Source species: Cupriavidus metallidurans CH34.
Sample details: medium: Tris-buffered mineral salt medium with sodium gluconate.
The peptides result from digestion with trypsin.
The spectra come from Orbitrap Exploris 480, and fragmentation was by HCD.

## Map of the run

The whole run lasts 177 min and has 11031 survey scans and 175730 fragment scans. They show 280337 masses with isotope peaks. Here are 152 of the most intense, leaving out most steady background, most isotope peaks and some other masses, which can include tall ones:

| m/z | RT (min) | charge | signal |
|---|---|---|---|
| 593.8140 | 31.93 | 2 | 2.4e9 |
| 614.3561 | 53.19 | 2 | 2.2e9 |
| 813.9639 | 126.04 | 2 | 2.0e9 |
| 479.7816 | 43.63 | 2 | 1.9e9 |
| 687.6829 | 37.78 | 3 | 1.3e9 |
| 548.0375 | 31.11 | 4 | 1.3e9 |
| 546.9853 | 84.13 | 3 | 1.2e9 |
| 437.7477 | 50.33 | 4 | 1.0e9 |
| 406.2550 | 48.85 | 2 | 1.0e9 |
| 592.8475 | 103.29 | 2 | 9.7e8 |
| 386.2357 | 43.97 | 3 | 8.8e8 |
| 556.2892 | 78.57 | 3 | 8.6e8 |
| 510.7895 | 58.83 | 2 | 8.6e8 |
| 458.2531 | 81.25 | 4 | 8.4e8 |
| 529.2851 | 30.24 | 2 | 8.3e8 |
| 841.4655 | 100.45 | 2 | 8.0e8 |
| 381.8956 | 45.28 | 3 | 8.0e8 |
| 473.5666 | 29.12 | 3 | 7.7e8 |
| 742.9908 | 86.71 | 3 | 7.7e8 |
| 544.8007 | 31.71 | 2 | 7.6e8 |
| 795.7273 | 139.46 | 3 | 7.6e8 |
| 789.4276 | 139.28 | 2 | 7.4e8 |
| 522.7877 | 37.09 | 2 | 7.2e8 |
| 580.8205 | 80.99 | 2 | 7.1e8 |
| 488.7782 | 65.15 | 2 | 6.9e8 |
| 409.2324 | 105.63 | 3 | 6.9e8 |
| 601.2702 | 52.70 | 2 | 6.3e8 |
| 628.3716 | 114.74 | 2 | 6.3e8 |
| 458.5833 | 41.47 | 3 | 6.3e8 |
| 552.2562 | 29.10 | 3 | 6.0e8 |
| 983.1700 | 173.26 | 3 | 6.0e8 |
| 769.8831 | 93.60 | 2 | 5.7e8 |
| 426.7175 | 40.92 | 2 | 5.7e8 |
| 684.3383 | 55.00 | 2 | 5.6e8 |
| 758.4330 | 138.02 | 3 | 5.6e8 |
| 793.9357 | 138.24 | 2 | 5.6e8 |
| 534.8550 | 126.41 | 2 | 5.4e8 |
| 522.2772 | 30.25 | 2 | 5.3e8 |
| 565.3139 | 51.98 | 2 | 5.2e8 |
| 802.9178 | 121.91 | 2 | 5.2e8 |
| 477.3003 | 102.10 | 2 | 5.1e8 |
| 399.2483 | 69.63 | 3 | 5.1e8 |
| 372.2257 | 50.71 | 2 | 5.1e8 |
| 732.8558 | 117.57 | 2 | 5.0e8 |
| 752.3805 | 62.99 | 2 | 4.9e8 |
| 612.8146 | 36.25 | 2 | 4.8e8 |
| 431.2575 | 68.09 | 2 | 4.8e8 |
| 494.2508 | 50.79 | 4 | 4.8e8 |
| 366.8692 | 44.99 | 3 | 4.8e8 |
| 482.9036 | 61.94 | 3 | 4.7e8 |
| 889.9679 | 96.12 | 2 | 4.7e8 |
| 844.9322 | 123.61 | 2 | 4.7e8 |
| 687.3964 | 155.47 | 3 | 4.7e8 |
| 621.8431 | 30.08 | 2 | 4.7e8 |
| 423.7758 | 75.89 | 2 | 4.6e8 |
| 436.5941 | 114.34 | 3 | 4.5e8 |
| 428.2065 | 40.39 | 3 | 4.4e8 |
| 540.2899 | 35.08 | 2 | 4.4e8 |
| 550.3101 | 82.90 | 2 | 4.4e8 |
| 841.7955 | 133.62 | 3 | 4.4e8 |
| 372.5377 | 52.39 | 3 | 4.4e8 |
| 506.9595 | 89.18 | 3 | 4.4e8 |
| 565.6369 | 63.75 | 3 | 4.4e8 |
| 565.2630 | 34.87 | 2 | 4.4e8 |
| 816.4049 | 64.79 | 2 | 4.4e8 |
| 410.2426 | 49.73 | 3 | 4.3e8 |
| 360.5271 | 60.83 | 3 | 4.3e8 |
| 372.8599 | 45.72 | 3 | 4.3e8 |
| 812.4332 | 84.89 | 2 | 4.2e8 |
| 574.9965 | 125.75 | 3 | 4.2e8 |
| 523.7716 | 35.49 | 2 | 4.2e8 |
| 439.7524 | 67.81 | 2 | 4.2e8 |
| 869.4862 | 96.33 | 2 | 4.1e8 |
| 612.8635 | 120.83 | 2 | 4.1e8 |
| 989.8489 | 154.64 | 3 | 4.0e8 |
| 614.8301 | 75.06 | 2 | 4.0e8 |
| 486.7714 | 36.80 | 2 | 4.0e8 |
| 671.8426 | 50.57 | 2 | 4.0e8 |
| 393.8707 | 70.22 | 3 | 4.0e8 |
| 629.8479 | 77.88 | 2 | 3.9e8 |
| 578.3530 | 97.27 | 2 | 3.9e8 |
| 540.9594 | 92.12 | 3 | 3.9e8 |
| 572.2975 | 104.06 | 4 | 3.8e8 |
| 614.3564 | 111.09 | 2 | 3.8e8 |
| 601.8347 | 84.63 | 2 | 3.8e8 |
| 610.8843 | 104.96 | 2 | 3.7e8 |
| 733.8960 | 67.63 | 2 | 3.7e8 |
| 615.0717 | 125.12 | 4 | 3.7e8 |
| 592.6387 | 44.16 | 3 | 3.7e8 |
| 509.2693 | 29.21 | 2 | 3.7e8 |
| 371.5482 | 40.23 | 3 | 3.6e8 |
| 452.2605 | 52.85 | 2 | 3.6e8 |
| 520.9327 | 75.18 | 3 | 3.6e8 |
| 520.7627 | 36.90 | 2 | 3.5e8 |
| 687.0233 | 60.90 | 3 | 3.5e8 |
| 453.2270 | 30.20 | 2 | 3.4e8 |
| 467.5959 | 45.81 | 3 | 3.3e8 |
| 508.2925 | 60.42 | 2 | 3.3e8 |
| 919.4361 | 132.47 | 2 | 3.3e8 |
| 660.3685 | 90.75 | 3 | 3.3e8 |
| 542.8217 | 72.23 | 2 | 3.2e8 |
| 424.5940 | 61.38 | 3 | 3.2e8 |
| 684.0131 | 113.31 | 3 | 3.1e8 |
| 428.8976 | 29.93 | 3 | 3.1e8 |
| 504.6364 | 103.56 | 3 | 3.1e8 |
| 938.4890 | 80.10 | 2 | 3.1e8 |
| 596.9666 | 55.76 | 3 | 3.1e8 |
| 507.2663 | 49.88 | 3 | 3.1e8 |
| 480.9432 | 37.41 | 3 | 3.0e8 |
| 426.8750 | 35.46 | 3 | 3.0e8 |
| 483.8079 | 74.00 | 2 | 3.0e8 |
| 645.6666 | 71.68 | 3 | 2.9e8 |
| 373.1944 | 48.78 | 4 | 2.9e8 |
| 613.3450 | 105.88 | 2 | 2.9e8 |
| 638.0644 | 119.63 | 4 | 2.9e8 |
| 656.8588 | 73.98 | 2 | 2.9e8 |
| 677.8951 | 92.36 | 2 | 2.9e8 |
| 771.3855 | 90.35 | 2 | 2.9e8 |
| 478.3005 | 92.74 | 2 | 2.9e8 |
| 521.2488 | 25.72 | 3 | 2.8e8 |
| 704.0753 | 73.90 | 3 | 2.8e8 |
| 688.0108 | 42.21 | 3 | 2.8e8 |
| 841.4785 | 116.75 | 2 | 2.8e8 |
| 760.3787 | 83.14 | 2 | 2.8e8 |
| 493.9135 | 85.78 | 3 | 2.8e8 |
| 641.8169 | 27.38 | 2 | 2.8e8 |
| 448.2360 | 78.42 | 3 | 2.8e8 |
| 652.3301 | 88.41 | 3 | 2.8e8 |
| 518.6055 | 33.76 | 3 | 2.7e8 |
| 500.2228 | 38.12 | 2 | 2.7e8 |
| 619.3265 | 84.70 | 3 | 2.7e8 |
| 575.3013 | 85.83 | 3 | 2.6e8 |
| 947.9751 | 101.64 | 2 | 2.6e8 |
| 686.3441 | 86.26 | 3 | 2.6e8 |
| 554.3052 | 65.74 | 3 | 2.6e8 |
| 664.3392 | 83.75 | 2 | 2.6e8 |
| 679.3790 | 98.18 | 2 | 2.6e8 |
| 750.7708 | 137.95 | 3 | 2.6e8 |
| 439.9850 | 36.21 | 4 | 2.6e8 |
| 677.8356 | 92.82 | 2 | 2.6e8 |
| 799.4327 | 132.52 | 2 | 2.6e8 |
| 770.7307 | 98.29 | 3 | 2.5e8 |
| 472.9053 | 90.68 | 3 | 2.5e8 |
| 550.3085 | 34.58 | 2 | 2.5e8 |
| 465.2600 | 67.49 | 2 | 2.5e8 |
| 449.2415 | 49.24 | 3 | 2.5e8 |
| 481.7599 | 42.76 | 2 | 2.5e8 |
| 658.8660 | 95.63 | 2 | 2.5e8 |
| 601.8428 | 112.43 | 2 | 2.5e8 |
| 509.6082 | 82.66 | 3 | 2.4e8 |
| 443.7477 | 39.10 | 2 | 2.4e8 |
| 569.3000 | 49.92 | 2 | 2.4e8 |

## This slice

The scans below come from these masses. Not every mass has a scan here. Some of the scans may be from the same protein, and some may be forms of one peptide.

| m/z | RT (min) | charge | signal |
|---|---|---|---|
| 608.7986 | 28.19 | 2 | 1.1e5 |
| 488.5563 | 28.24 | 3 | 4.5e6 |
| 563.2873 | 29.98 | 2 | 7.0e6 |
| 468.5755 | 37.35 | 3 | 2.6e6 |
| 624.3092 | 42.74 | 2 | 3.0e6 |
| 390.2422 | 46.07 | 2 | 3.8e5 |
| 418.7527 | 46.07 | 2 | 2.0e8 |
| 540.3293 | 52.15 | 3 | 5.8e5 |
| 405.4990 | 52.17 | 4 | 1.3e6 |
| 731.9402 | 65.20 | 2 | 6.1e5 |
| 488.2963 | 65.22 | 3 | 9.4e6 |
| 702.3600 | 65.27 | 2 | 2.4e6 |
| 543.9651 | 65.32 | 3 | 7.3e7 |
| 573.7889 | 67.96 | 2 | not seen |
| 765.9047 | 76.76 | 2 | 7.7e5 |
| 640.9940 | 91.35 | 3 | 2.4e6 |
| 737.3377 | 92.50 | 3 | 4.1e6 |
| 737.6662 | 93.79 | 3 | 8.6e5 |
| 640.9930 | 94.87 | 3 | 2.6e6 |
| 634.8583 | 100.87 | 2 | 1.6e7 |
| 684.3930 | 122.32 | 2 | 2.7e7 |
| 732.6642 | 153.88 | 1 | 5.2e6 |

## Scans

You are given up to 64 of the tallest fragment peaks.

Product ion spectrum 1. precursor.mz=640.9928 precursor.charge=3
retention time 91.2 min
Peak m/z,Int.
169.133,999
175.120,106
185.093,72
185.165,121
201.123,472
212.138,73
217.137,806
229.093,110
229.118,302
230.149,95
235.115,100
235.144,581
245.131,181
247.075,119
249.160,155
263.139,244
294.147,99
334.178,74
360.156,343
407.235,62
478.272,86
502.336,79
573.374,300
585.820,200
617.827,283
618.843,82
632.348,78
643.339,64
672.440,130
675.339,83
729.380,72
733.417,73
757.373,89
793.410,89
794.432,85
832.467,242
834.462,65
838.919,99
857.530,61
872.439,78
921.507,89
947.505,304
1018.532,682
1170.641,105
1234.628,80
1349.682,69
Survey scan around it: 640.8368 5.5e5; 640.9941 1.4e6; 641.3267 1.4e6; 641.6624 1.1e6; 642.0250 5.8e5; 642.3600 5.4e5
Peptide: LMDIVDPTDKTVDALM[+15.9949]K (99%)
From: Small ribosomal subunit protein uS10 (rpsJ, Q1LI31)
Fragment assignments: a2 (217.137), y2-CH4SO (230.149), b2 (245.131), y2 (294.147), b3 (360.156), y3 (407.235), y4 (478.272), y11-CH4SO^2+ (585.820), y11^2+ (617.827), y12-CH4SO^2+ (643.339), y12^2+ (675.339), y7 (793.410), y15^2+ (838.919), y8 (921.507), y9-H2O (1018.532), y11-CH4SO (1170.641), y11 (1234.628), y12 (1349.682)
Likely co-fragmented peptide: VYADC[+57.0215]VATLLR/2 at m/z 640.84, with y1 (175.120), b2 (263.139), b3 (334.178), y4 (502.336), y5 (573.374), y6 (672.440), y7 (832.467)

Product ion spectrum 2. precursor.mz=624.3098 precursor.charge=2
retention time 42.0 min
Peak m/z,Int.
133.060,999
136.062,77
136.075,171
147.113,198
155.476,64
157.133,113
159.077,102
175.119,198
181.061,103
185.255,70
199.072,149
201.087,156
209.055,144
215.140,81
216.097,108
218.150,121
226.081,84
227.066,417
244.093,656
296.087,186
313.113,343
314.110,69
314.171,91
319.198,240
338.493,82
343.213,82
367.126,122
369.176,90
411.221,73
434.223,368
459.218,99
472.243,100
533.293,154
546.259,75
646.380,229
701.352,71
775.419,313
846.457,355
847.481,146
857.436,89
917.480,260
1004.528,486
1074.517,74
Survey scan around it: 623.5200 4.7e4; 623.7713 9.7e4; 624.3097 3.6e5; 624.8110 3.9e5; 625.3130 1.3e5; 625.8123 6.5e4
Peptide: DQSAAEIVDTAK (99%)
From: Small ribosomal subunit protein uS10 (rpsJ, Q1LI31)
Fragment assignments: y1 (147.113), int(SA) (159.077), int(AE) (201.087), a2 (216.097), y2 (218.150), b2-H2O (226.081), b2-NH3 (227.066), b2 (244.093), b3-H2O (313.113), int(AEI) (314.171), y3 (319.198), y4 (434.223), y5 (533.293), y6 (646.380), y7 (775.419), y8 (846.457), y10 (1004.528)

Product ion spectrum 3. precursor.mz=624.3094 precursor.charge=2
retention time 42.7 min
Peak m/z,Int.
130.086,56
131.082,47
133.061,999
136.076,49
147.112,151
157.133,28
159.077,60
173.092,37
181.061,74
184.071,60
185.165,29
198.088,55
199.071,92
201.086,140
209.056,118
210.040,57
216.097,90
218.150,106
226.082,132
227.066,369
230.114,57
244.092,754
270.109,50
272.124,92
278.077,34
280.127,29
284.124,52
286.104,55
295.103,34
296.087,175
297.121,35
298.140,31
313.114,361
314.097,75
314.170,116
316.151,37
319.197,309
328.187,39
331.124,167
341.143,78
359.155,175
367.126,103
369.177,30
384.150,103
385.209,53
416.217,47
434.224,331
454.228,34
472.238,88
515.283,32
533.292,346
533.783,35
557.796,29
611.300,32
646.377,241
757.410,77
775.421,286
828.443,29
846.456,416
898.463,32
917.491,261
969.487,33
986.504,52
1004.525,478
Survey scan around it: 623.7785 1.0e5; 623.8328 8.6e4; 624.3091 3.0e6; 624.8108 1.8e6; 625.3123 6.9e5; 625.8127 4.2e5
The same precursor as scan 2. Recurring here: scan 2's y2, y3, y4, y5, y6, y7, y8 and y10.
Peptide: DQSAAEIVDTAK (99%)
From: Small ribosomal subunit protein uS10 (rpsJ, Q1LI31)
Fragment assignments: y1-NH3 (130.086), int(SA-CO) (131.082), y1 (147.112), int(SA) (159.077), int(TA) (173.092), int(AE) (201.086), a2 (216.097), y2 (218.150), b2-H2O (226.082), b2-NH3 (227.066), int(SAA) (230.114), b2 (244.092), int(AAE) (272.124), int(VDT-H2O) (298.140), b3-H2O (313.114), b3-NH3 (314.097), int(AEI) (314.170), int(VDT) (316.151), y3 (319.197), int(IVD) (328.187), b3 (331.124), int(SAAE) (359.155), b4-H2O (384.150), int(AAEI) (385.209), y4-H2O (416.217), y4 (434.224), y5-H2O (515.283), y5 (533.292), y6 (646.377), y7-H2O (757.410), y7 (775.421), y8-H2O (828.443), y8 (846.456), y9 (917.491), y10 (1004.525)

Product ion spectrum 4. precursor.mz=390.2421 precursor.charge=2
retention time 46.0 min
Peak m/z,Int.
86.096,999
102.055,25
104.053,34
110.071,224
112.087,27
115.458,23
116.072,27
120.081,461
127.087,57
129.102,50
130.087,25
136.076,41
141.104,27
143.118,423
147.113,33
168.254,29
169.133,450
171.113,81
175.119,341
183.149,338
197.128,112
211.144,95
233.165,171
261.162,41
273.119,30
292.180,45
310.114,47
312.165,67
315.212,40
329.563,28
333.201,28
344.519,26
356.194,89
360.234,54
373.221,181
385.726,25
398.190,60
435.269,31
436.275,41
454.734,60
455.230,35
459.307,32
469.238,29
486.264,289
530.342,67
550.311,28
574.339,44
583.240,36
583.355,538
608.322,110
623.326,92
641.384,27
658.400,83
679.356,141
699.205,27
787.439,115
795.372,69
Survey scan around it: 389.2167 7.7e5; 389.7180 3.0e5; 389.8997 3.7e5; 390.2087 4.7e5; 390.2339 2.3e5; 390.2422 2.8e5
Peptide: PVPLPTR (40%)
From: Small ribosomal subunit protein uS10 (rpsJ, Q1LI31), if the peptide is right
Fragment assignments: imm(L/I) (86.096), imm(R-NH3) (112.087), a2 (169.133), y1 (175.119), int(PL-CO) (183.149), b2 (197.128), int(PL) (211.144), y5^2+ (292.180), y6-NH3^2+ (333.201), y3-NH3 (356.194), y3 (373.221), y5 (583.355)

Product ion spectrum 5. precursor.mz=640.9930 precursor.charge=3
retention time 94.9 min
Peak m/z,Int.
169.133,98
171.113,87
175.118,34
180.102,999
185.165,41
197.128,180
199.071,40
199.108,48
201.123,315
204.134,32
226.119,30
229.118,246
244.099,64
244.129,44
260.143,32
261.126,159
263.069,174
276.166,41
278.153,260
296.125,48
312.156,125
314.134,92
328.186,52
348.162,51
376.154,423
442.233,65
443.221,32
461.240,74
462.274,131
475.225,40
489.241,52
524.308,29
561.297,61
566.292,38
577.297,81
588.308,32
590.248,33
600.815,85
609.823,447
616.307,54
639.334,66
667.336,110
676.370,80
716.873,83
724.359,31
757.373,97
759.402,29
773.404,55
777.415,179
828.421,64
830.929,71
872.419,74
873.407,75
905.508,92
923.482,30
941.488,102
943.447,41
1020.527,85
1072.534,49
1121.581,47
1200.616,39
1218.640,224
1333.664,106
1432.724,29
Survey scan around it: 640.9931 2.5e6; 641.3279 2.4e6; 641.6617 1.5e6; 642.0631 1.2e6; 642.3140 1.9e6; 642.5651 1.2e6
Peptide: LM[+15.9949]DIVDPTDKTVDALMK (99%)
From: Small ribosomal subunit protein uS10 (rpsJ, Q1LI31)
Fragment assignments: int(PT-CO) (171.113), b2-CH4SO (197.128), int(PT) (199.108), int(TV) (201.123), int(DI) (229.118), int(DK) (244.129), y2-H2O (260.143), b2 (261.126), int(M[+15.9949]D) (263.069), y2 (278.153), int(DPT-H2O) (296.125), b3-CH4SO (312.156), int(DPT) (314.134), int(DIV) (328.186), a3 (348.162), b3 (376.154), a4 (461.240), y4 (462.274), int(M[+15.9949]DIV) (475.225), b4 (489.241), b5-CH4SO (524.308), y10^2+ (561.297), y5 (577.297), b5 (588.308), y11-H2O^2+ (600.815), y11^2+ (609.823), b6-CH4SO (639.334), y12^2+ (667.336), y6 (676.370), y13^2+ (716.873), y7-H2O (759.402), y14^2+ (773.404), y7 (777.415), y15^2+ (830.929), y8 (905.508), y9 (1020.527), y10 (1121.581), y11-H2O (1200.616), y11 (1218.640), y12 (1333.664), y13 (1432.724)

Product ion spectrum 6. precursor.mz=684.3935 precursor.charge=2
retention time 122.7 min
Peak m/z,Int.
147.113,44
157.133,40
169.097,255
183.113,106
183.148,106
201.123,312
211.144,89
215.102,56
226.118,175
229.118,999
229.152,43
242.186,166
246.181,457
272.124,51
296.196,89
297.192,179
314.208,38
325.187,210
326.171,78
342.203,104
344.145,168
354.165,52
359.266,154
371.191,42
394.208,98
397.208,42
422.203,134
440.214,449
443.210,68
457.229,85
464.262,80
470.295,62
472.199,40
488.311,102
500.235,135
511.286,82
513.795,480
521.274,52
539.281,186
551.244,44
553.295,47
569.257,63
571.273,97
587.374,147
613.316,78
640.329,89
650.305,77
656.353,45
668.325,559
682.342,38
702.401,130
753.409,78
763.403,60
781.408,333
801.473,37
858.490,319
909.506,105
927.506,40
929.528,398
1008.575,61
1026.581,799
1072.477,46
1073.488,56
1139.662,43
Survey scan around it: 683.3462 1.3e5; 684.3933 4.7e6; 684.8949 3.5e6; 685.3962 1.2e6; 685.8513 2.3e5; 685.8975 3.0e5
Peptide: LDLPAGVDVEIKV (99%)
From: Small ribosomal subunit protein uS10 (rpsJ, Q1LI31)
Fragment assignments: int(PA) (169.097), int(LP-CO) (183.148), a2 (201.123), int(LP) (211.144), int(VD) (215.102), int(PAG) (226.118), b2 (229.118), y2-NH3 (229.152), int(IK) (242.186), y2 (246.181), int(GVD) (272.124), a3 (314.208), int(PAGV) (325.187), int(DLP) (326.171), b3 (342.203), int(DVE) (344.145), y3 (359.266), int(GVDV) (371.191), int(DLPA) (397.208), int(PAGVD) (440.214), int(VDVE) (443.210), int(DVEI) (457.229), y4-H2O (470.295), y4 (488.311), y10^2+ (513.795), int(PAGVDV) (539.281), y5 (587.374), y6 (702.401), a8 (753.409), b8-H2O (763.403), b8 (781.408), y7 (801.473), y8 (858.490), y9 (929.528), y10-H2O (1008.575), y10 (1026.581), y11 (1139.662)

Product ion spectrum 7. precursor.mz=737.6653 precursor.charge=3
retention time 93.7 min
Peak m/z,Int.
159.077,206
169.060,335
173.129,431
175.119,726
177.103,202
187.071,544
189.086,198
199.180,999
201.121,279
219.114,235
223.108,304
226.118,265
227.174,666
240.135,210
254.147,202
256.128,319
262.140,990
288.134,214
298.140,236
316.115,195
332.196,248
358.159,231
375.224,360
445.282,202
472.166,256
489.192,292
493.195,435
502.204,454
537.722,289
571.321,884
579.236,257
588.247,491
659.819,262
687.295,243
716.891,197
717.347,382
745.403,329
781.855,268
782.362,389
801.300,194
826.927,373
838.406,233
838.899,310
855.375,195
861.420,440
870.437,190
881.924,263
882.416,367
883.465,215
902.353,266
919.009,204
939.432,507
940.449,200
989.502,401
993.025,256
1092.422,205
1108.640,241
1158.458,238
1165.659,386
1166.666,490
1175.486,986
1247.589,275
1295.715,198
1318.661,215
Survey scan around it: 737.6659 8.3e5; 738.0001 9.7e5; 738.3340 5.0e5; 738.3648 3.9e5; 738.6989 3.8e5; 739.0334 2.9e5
Peptide: EGFN[+0.9840]SLEDAEEKEEDLLDK (90%)
From: 2Fe-2S ferredoxin (fdx, Q1LPL0)
Fragment assignments: a2 (159.077), b2-H2O (169.060), b2 (187.071), y2 (262.140), int(EDA) (316.115), int(LED) (358.159), y3 (375.224), y11^2+ (659.819), y12^2+ (717.347), y13^2+ (781.855), y13^2+ isotope (782.362), y14^2+ (838.406), y7 (861.420), y15^2+ (881.924), y16^2+ (939.432), y8 (989.502), y10 (1247.589), y11 (1318.661)

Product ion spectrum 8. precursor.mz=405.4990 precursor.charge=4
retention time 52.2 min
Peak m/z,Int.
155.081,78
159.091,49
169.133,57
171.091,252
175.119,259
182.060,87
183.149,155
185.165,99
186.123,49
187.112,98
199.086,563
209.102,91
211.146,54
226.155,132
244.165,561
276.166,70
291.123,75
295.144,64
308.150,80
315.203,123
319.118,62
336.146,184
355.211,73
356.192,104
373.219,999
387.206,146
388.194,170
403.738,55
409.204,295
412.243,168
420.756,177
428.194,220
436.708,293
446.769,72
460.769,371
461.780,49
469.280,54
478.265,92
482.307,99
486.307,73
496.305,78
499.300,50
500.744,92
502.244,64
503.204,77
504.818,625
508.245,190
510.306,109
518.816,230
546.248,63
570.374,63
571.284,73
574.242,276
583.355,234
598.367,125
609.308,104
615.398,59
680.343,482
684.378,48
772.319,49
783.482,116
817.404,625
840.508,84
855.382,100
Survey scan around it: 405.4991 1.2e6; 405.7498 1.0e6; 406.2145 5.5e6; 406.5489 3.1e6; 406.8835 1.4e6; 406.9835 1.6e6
Peptide: RTGAIVK[+57.0215]GPVPLPTR (90%)
From: Small ribosomal subunit protein uS10 (rpsJ, Q1LI31)
Fragment assignments: y1 (175.119), y3^2+ (187.112), y2 (276.166), y3-H2O (355.211), y3-NH3 (356.192), y3 (373.219), b8-NH3^2+ (412.243), b8^2+ (420.756), b9-NH3^2+ (460.769), b9^2+ (469.280), y4 (486.307), b5 (499.300), b10-NH3^2+ (510.306), b10^2+ (518.816), a6 (570.374), y5 (583.355), b6 (598.367), b7 (783.482), b8 (840.508)

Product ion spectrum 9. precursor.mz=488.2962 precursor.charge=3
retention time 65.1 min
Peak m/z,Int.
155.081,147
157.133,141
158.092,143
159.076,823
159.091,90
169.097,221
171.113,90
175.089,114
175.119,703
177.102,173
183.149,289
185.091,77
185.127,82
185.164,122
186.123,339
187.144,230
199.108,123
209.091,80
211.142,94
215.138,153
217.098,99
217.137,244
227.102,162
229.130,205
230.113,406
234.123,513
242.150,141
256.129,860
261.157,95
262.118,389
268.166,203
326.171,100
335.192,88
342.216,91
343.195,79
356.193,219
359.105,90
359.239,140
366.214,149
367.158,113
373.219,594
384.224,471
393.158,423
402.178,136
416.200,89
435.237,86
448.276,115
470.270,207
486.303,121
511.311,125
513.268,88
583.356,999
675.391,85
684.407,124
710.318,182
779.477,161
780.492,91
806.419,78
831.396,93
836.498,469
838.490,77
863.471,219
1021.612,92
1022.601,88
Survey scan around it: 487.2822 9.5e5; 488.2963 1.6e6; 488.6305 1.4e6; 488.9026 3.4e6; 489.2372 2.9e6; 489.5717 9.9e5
Compared with scan 8, this peptide measures about 156.10 Da lighter. The peaks in common include scan 8's y1, y3, y4 and y5. Shifted by that mass: scan 8's b5 to 343.195 (b4 here), b8 to 684.407 (b7 here).
Peptide: TGAIVK[+57.0215]GPVPLPTR (90%)
From: Small ribosomal subunit protein uS10 (rpsJ, Q1LI31)
Fragment assignments: y1-NH3 (158.092), b2 (159.076), y1 (175.119), b3 (230.113), int(GAI) (242.150), int(VK[+57.0215]G) (342.216), b4 (343.195), y3-NH3 (356.193), y3 (373.219), y4 (486.303), y9^2+ (511.311), y5 (583.356), b7 (684.407), y7 (779.477), y8 (836.498), y9 (1021.612)

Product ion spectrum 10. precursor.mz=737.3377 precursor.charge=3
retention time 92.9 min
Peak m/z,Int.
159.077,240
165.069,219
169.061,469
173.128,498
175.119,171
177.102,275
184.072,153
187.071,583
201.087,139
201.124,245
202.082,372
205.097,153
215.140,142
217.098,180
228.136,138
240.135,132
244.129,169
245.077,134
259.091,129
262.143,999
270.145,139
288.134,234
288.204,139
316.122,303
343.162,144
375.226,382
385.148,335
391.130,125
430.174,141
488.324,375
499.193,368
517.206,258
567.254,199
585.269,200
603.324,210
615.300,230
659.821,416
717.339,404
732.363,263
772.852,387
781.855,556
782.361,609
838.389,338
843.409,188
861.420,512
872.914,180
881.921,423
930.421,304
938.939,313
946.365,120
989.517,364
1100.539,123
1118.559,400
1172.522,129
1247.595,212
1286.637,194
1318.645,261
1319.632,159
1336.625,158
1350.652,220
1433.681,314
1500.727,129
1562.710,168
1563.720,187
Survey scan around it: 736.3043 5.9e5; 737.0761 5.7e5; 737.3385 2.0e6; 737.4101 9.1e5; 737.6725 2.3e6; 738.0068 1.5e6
Relative to scan 7, the neutral mass is about 0.98 Da lighter. The peaks in common include that scan's y8, y10, y11, y11^2+, y12^2+, y13^2+, y14^2+ and y15^2+. Moved by the same mass, divided by the ion's charge: that scan's y16^2+ to 938.939.
Peptide: EGFNSLEDAEEKEEDLLDK (99%)
From: 2Fe-2S ferredoxin (fdx, Q1LPL0)
Fragment assignments: a2 (159.077), b2-H2O (169.061), int(SL-CO) (173.128), int(GF-CO) (177.102), int(NS-H2O) (184.072), b2 (187.071), int(AE) (201.087), int(SL) (201.124), int(NS) (202.082), int(GF) (205.097), y2-H2O (244.129), int(ED) (245.077), int(EE) (259.091), y2 (262.143), y3 (375.226), b4-H2O (430.174), b5-H2O (517.206), y5 (603.324), y10-H2O^2+ (615.300), y11^2+ (659.821), y12^2+ (717.339), y6 (732.363), y13-H2O^2+ (772.852), y13^2+ (781.855), y13^2+ isotope (782.361), y14^2+ (838.389), y7-H2O (843.409), y7 (861.420), y15-H2O^2+ (872.914), y15^2+ (881.921), y16-NH3^2+ (930.421), y16^2+ (938.939), b9-NH3 (946.365), y8 (989.517), y9-H2O (1100.539), y9 (1118.559), y10 (1247.595), y11 (1318.645), y12 (1433.681), y13 (1562.710), y13 isotope (1563.720)

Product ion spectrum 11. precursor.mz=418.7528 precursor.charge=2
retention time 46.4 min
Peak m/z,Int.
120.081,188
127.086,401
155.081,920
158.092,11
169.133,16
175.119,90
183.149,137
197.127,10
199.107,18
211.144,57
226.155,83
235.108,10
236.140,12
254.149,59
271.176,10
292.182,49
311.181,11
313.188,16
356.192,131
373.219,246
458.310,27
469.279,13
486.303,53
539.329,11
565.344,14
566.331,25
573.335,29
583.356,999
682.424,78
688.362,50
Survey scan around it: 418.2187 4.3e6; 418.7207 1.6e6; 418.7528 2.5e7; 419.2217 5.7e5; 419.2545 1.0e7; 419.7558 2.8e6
Compared with scan 9, this peptide measures about 626.38 Da lighter. The peaks in common include that scan's y1, y3, y4 and y5.
Peptide: GPVPLPTR (99%)
From: Small ribosomal subunit protein uS10 (rpsJ, Q1LI31)
Fragment assignments: a2 (127.086), b2 (155.081), y1-NH3 (158.092), int(PV-CO) (169.133), y1 (175.119), int(PL-CO) (183.149), int(PV) (197.127), int(PT) (199.107), int(PL) (211.144), a3 (226.155), b3-H2O (236.140), b3 (254.149), y5^2+ (292.182), y3-NH3 (356.192), y3 (373.219), y4-NH3 (469.279), y4 (486.303), y5-H2O (565.344), y5-NH3 (566.331), y5 (583.356), y6 (682.424)

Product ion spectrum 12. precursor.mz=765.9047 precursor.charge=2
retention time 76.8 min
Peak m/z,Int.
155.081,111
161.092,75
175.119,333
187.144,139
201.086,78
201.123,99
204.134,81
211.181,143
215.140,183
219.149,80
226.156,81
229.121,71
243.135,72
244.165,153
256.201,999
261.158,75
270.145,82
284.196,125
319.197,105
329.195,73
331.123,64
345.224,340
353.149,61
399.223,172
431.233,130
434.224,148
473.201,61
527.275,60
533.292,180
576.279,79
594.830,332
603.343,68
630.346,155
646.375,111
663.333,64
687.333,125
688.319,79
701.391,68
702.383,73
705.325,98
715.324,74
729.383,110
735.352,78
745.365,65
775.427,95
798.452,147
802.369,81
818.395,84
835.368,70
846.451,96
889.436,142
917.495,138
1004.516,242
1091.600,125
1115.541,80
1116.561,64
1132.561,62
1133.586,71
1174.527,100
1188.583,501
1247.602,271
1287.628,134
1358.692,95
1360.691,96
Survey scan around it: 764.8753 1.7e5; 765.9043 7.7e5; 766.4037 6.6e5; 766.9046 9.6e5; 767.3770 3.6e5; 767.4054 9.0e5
Compared with scan 2, this peptide measures about 283.19 Da heavier. Recurring here: that scan's y3, y4, y5, y6, y7, y8 and y10. Shifted by that mass: that scan's b2 to 527.275 (b4 here).
Peptide: [+57.0215]-LIDQSAAEIVDTAK (85%)
From: Small ribosomal subunit protein uS10 (rpsJ, Q1LI31)
Fragment assignments: y2-NH3 (201.123), a2 (256.201), b2 (284.196), y3 (319.197), int(DQS) (331.123), b3 (399.223), y4 (434.224), b4 (527.275), y5 (533.292), y6 (646.375), y7 (775.427), y8 (846.451), y9 (917.495), y10 (1004.516), y12 (1247.602), y13 (1360.691)

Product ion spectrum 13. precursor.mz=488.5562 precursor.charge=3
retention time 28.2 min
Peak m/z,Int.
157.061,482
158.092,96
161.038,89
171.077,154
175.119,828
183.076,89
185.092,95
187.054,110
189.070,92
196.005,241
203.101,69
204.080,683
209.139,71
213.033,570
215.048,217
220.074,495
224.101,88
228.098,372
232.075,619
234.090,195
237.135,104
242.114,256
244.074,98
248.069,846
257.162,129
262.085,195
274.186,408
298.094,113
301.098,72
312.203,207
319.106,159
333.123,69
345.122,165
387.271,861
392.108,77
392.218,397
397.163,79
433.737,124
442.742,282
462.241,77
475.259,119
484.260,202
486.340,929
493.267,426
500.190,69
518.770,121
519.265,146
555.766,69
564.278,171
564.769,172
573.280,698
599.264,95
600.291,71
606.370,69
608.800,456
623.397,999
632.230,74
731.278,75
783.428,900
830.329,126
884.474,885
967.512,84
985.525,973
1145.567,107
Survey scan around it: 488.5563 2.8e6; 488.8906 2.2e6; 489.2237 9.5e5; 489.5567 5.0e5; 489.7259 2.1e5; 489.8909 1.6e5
Peptide: SC[+57.0215]AC[+57.0215]TTC[+57.0215]HVIVR (99%)
From: 2Fe-2S ferredoxin (fdx, Q1LPL0)
Fragment assignments: y1-NH3 (158.092), y1 (175.119), int(TT-H2O) (185.092), int(TT) (203.101), int(C[+57.0215]A-CO) (204.080), int(HV-CO) (209.139), a2 (220.074), int(C[+57.0215]A) (232.075), int(C[+57.0215]T-CO) (234.090), int(HV) (237.135), int(C[+57.0215]T-H2O) (244.074), b2 (248.069), y2-NH3 (257.162), int(C[+57.0215]T) (262.085), y2 (274.186), int(C[+57.0215]H) (298.094), b3-H2O (301.098), y5^2+ (312.203), b3 (319.106), int(AC[+57.0215]T) (333.123), y3 (387.271), int(C[+57.0215]AC[+57.0215]) (392.108), y6^2+ (392.218), int(C[+57.0215]HV) (397.163), y7-H2O^2+ (433.737), y7^2+ (442.742), y8-H2O^2+ (484.260), y4 (486.340), y8^2+ (493.267), int(TTC[+57.0215]H) (500.190), y9-H2O^2+ (564.278), y9-NH3^2+ (564.769), y9^2+ (573.280), y10-NH3^2+ (600.291), y5-NH3 (606.370), y10^2+ (608.800), y5 (623.397), y6 (783.428), y7 (884.474), y8-H2O (967.512), y8 (985.525)

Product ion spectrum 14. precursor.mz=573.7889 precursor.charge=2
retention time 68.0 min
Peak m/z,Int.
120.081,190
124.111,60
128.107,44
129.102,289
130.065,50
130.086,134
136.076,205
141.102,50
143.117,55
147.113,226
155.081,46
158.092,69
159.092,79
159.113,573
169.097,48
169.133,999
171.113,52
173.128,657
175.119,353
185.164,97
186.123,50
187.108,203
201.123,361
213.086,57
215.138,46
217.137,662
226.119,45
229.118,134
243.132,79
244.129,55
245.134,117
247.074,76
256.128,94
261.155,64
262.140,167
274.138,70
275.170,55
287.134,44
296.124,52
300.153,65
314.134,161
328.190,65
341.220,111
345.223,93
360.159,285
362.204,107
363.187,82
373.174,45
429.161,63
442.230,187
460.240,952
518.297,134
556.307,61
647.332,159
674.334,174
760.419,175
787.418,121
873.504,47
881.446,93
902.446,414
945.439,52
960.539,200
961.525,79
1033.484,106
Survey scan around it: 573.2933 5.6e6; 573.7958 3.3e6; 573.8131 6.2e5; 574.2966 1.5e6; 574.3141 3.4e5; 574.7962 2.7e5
Relative to scan 1, the neutral mass is about 774.39 Da lighter. Shared peaks include scan 1's b2 and b3. Moved by the same mass: that scan's y8 to 147.113 (y1 here), y11 to 460.240 (y4 here).
Peptide: LMDIVDPTDK (99%)
From: Small ribosomal subunit protein uS10 (rpsJ, Q1LI31)
Fragment assignments: y1-H2O (129.102), y1-NH3 (130.086), y1 (147.113), a2 (217.137), y2-H2O (244.129), b2 (245.134), y2 (262.140), int(DPT-H2O) (296.124), int(DPT) (314.134), b3 (360.159), y3 (363.187), int(DPTD) (429.161), y4-H2O (442.230), y4 (460.240), y6 (674.334), y7 (787.418), y8 (902.446), y9 (1033.484)
Likely co-fragmented peptide: SVSLLEGVSGAK/2 at m/z 573.82, with b2 (187.108), b3 (274.138), y3 (275.170), y4 (362.204), y7 (647.332), y8 (760.419), y9 (873.504), y10 (960.539)

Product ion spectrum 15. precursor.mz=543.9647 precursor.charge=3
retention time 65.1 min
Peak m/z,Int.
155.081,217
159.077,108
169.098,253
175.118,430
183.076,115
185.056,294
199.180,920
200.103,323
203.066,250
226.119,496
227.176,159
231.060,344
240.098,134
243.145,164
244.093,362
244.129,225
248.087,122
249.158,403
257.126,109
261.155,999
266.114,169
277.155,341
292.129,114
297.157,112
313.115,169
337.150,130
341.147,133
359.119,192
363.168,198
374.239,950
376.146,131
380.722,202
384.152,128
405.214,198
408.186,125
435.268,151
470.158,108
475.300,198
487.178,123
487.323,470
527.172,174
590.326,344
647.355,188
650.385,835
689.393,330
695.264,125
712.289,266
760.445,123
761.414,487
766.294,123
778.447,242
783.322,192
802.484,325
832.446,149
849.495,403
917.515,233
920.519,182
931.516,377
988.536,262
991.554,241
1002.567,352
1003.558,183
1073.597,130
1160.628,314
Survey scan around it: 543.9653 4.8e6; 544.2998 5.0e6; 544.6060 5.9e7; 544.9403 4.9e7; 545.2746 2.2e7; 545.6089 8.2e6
Peptide: LIDQSAAEIVDTAKR (99%)
From: Small ribosomal subunit protein uS10 (rpsJ, Q1LI31)
Fragment assignments: y1 (175.118), a2 (199.180), b2 (227.176), y4 (475.300), y5 (590.326), y6 (689.393), y7 (802.484), y8 (931.516), y9 (1002.567), y10 (1073.597), y11 (1160.628)

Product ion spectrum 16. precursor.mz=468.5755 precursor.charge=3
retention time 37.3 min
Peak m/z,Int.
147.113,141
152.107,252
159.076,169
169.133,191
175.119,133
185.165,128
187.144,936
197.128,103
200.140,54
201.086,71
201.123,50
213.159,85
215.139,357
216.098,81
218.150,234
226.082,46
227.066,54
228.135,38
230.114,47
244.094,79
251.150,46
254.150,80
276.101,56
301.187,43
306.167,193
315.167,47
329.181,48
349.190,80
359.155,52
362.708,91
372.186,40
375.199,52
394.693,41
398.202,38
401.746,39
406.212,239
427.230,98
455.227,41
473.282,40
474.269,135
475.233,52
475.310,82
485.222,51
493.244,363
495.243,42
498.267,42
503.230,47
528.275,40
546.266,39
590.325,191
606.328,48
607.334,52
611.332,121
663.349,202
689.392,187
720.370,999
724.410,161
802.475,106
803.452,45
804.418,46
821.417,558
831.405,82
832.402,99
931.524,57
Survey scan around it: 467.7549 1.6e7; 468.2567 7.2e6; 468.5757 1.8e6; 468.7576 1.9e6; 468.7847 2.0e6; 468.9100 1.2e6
Against scan 2, this peptide measures about 156.10 Da heavier. Shared peaks include scan 2's b2. Moved by the same mass: that scan's y4 to 590.325 (y5 here), y5 to 689.392 (y6 here), y6 to 802.475 (y7 here), y7 to 931.524 (y8 here).
Peptide: DQSAAEIVDTAKR (90%)
From: Small ribosomal subunit protein uS10 (rpsJ, Q1LI31)
Fragment assignments: y1 (175.119), a2 (216.098), b2-H2O (226.082), b2-NH3 (227.066), b2 (244.094), y7^2+ (401.746), y5 (590.325), y6 (689.392), y7 (802.475), y8 (931.524)

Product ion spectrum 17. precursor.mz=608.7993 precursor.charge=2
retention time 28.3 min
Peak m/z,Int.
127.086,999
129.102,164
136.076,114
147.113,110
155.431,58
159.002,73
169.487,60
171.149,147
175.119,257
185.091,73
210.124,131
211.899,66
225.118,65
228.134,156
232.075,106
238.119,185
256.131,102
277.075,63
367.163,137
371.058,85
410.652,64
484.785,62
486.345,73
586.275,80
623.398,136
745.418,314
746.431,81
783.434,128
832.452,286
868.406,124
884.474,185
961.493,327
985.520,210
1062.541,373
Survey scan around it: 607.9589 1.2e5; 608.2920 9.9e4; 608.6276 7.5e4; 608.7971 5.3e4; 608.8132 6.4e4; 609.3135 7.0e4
Against scan 13, the neutral mass is about 247.06 Da lighter. Recurring here: that scan's y1, y4, y5, y6, y7 and y8.
Peptide: AC[+57.0215]TTC[+57.0215]HVIVR (99%)
From: 2Fe-2S ferredoxin (fdx, Q1LPL0)
Fragment assignments: y1 (175.119), b2 (232.075), y4 (486.345), y5 (623.398), y6 (783.434), y7 (884.474), y8 (985.520)

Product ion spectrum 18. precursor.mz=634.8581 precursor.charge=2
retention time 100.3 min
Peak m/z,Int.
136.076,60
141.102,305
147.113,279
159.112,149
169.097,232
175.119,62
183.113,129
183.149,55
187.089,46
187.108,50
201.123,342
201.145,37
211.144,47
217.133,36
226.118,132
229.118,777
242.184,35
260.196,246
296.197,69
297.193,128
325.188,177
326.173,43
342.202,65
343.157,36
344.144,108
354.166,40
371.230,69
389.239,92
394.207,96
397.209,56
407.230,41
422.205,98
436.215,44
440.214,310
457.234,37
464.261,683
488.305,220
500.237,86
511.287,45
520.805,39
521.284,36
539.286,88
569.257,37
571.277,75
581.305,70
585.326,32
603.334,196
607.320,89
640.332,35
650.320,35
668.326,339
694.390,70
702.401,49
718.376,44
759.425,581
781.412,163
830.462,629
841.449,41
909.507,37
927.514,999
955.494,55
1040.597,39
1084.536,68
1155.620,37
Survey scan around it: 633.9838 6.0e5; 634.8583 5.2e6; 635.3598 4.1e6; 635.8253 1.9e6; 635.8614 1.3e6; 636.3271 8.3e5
Relative to scan 6, this peptide measures about 99.07 Da lighter. The peaks in common include scan 6's b2, b3 and b8. Shifted by that mass: scan 6's y2 to 147.113 (y1 here), y3 to 260.196 (y2 here), y4 to 389.239 (y3 here), y5 to 488.305 (y4 here), y6 to 603.334 (y5 here).
Peptide: LDLPAGVDVEIK (99%)
From: Small ribosomal subunit protein uS10 (rpsJ, Q1LI31)
Fragment assignments: int(PA-CO) (141.102), y1 (147.113), int(PA) (169.097), int(LP-CO) (183.149), a2 (201.123), int(LP) (211.144), int(PAG) (226.118), b2 (229.118), y2-H2O (242.184), y2 (260.196), int(PAGV) (325.188), int(DLP) (326.173), b3 (342.202), int(DVE) (344.144), y3-H2O (371.230), y3 (389.239), int(DLPA) (397.209), int(PAGVD) (440.214), y9^2+ (464.261), y4 (488.305), y10^2+ (520.805), int(PAGVDV) (539.286), y5-H2O (585.326), y5 (603.334), y6 (702.401), y7 (759.425), b8 (781.412), y8 (830.462), y9-H2O (909.507), y9 (927.514), y10 (1040.597), y11 (1155.620)

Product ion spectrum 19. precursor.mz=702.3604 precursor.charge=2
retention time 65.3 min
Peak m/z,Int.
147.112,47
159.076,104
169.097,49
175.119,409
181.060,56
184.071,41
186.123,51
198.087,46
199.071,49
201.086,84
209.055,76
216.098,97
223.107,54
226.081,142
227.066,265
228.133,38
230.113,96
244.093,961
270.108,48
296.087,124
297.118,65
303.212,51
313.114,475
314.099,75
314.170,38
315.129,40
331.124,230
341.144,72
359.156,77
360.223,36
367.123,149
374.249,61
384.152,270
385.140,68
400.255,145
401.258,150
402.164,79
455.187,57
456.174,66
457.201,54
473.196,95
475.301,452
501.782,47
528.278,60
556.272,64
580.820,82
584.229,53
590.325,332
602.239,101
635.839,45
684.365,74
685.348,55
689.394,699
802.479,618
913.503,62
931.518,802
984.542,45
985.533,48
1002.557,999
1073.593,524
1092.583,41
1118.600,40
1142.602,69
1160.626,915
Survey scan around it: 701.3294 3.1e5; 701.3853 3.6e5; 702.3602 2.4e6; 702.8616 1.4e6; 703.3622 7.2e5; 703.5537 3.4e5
The same neutral mass as scan 16, in a different charge state, but 28 min later. The peaks in common include that scan's b2, y1, y5, y6, y7 and y8.
Peptide: DQSAAEIVDTAKR (99%)
From: Small ribosomal subunit protein uS10 (rpsJ, Q1LI31)
Fragment assignments: int(SA) (159.076), y1 (175.119), int(AE) (201.086), a2 (216.098), b2-H2O (226.081), b2-NH3 (227.066), int(SAA) (230.113), b2 (244.093), y2 (303.212), b3-H2O (313.114), b3-NH3 (314.099), int(AEI) (314.170), b3 (331.124), int(SAAE) (359.156), y3 (374.249), b4-H2O (384.152), b4-NH3 (385.140), b4 (402.164), b5-H2O (455.187), b5-NH3 (456.174), b5 (473.196), y4 (475.301), y9^2+ (501.782), y11^2+ (580.820), b6-H2O (584.229), y5 (590.325), b6 (602.239), y12-H2O^2+ (635.839), y6 (689.394), y7 (802.479), y8-H2O (913.503), y8 (931.518), y9-H2O (984.542), y9-NH3 (985.533), y9 (1002.557), y10 (1073.593), y11 (1160.626)

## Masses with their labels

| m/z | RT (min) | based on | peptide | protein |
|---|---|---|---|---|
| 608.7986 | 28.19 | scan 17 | AC[+57.0215]TTC[+57.0215]HVIVR | fdx |
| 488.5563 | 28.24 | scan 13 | SC[+57.0215]AC[+57.0215]TTC[+57.0215]HVIVR | fdx |
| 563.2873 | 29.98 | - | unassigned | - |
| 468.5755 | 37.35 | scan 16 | DQSAAEIVDTAKR | rpsJ |
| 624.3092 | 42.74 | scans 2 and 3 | DQSAAEIVDTAK | rpsJ |
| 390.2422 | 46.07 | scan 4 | PVPLPTR (only a guess) | rpsJ, if the peptide is right |
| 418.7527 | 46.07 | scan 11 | GPVPLPTR | rpsJ |
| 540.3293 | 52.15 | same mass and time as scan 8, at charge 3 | RTGAIVK[+57.0215]GPVPLPTR | rpsJ |
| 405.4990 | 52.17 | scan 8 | RTGAIVK[+57.0215]GPVPLPTR | rpsJ |
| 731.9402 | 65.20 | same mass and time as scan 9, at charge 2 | TGAIVK[+57.0215]GPVPLPTR | rpsJ |
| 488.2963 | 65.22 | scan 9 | TGAIVK[+57.0215]GPVPLPTR | rpsJ |
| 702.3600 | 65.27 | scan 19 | DQSAAEIVDTAKR | rpsJ |
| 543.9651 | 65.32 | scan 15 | LIDQSAAEIVDTAKR | rpsJ |
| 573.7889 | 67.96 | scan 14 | LMDIVDPTDK | rpsJ |
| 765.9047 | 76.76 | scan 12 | [+57.0215]-LIDQSAAEIVDTAK | rpsJ |
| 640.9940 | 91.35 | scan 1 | LMDIVDPTDKTVDALM[+15.9949]K | rpsJ |
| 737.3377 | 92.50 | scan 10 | EGFNSLEDAEEKEEDLLDK | fdx |
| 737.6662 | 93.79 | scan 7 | EGFN[+0.9840]SLEDAEEKEEDLLDK | fdx |
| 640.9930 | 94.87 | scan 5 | LM[+15.9949]DIVDPTDKTVDALMK | rpsJ |
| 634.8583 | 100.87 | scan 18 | LDLPAGVDVEIK | rpsJ |
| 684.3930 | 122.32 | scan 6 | LDLPAGVDVEIKV | rpsJ |
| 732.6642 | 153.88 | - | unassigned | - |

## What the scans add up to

- Scans 1, 2, 3, 5, 6, 8, 9, 11, 12, 14, 15, 16, 18 and 19: 11 peptides of Small ribosomal subunit protein uS10 (rpsJ, Q1LI31). These scans cover residues 17-45 and 73-102 of its 102 residues. Scan 4 may belong here too.
- Scans 7, 10, 13 and 17: 3 peptides of 2Fe-2S ferredoxin (fdx, Q1LPL0). These scans cover residues 45-75 of its 112 residues.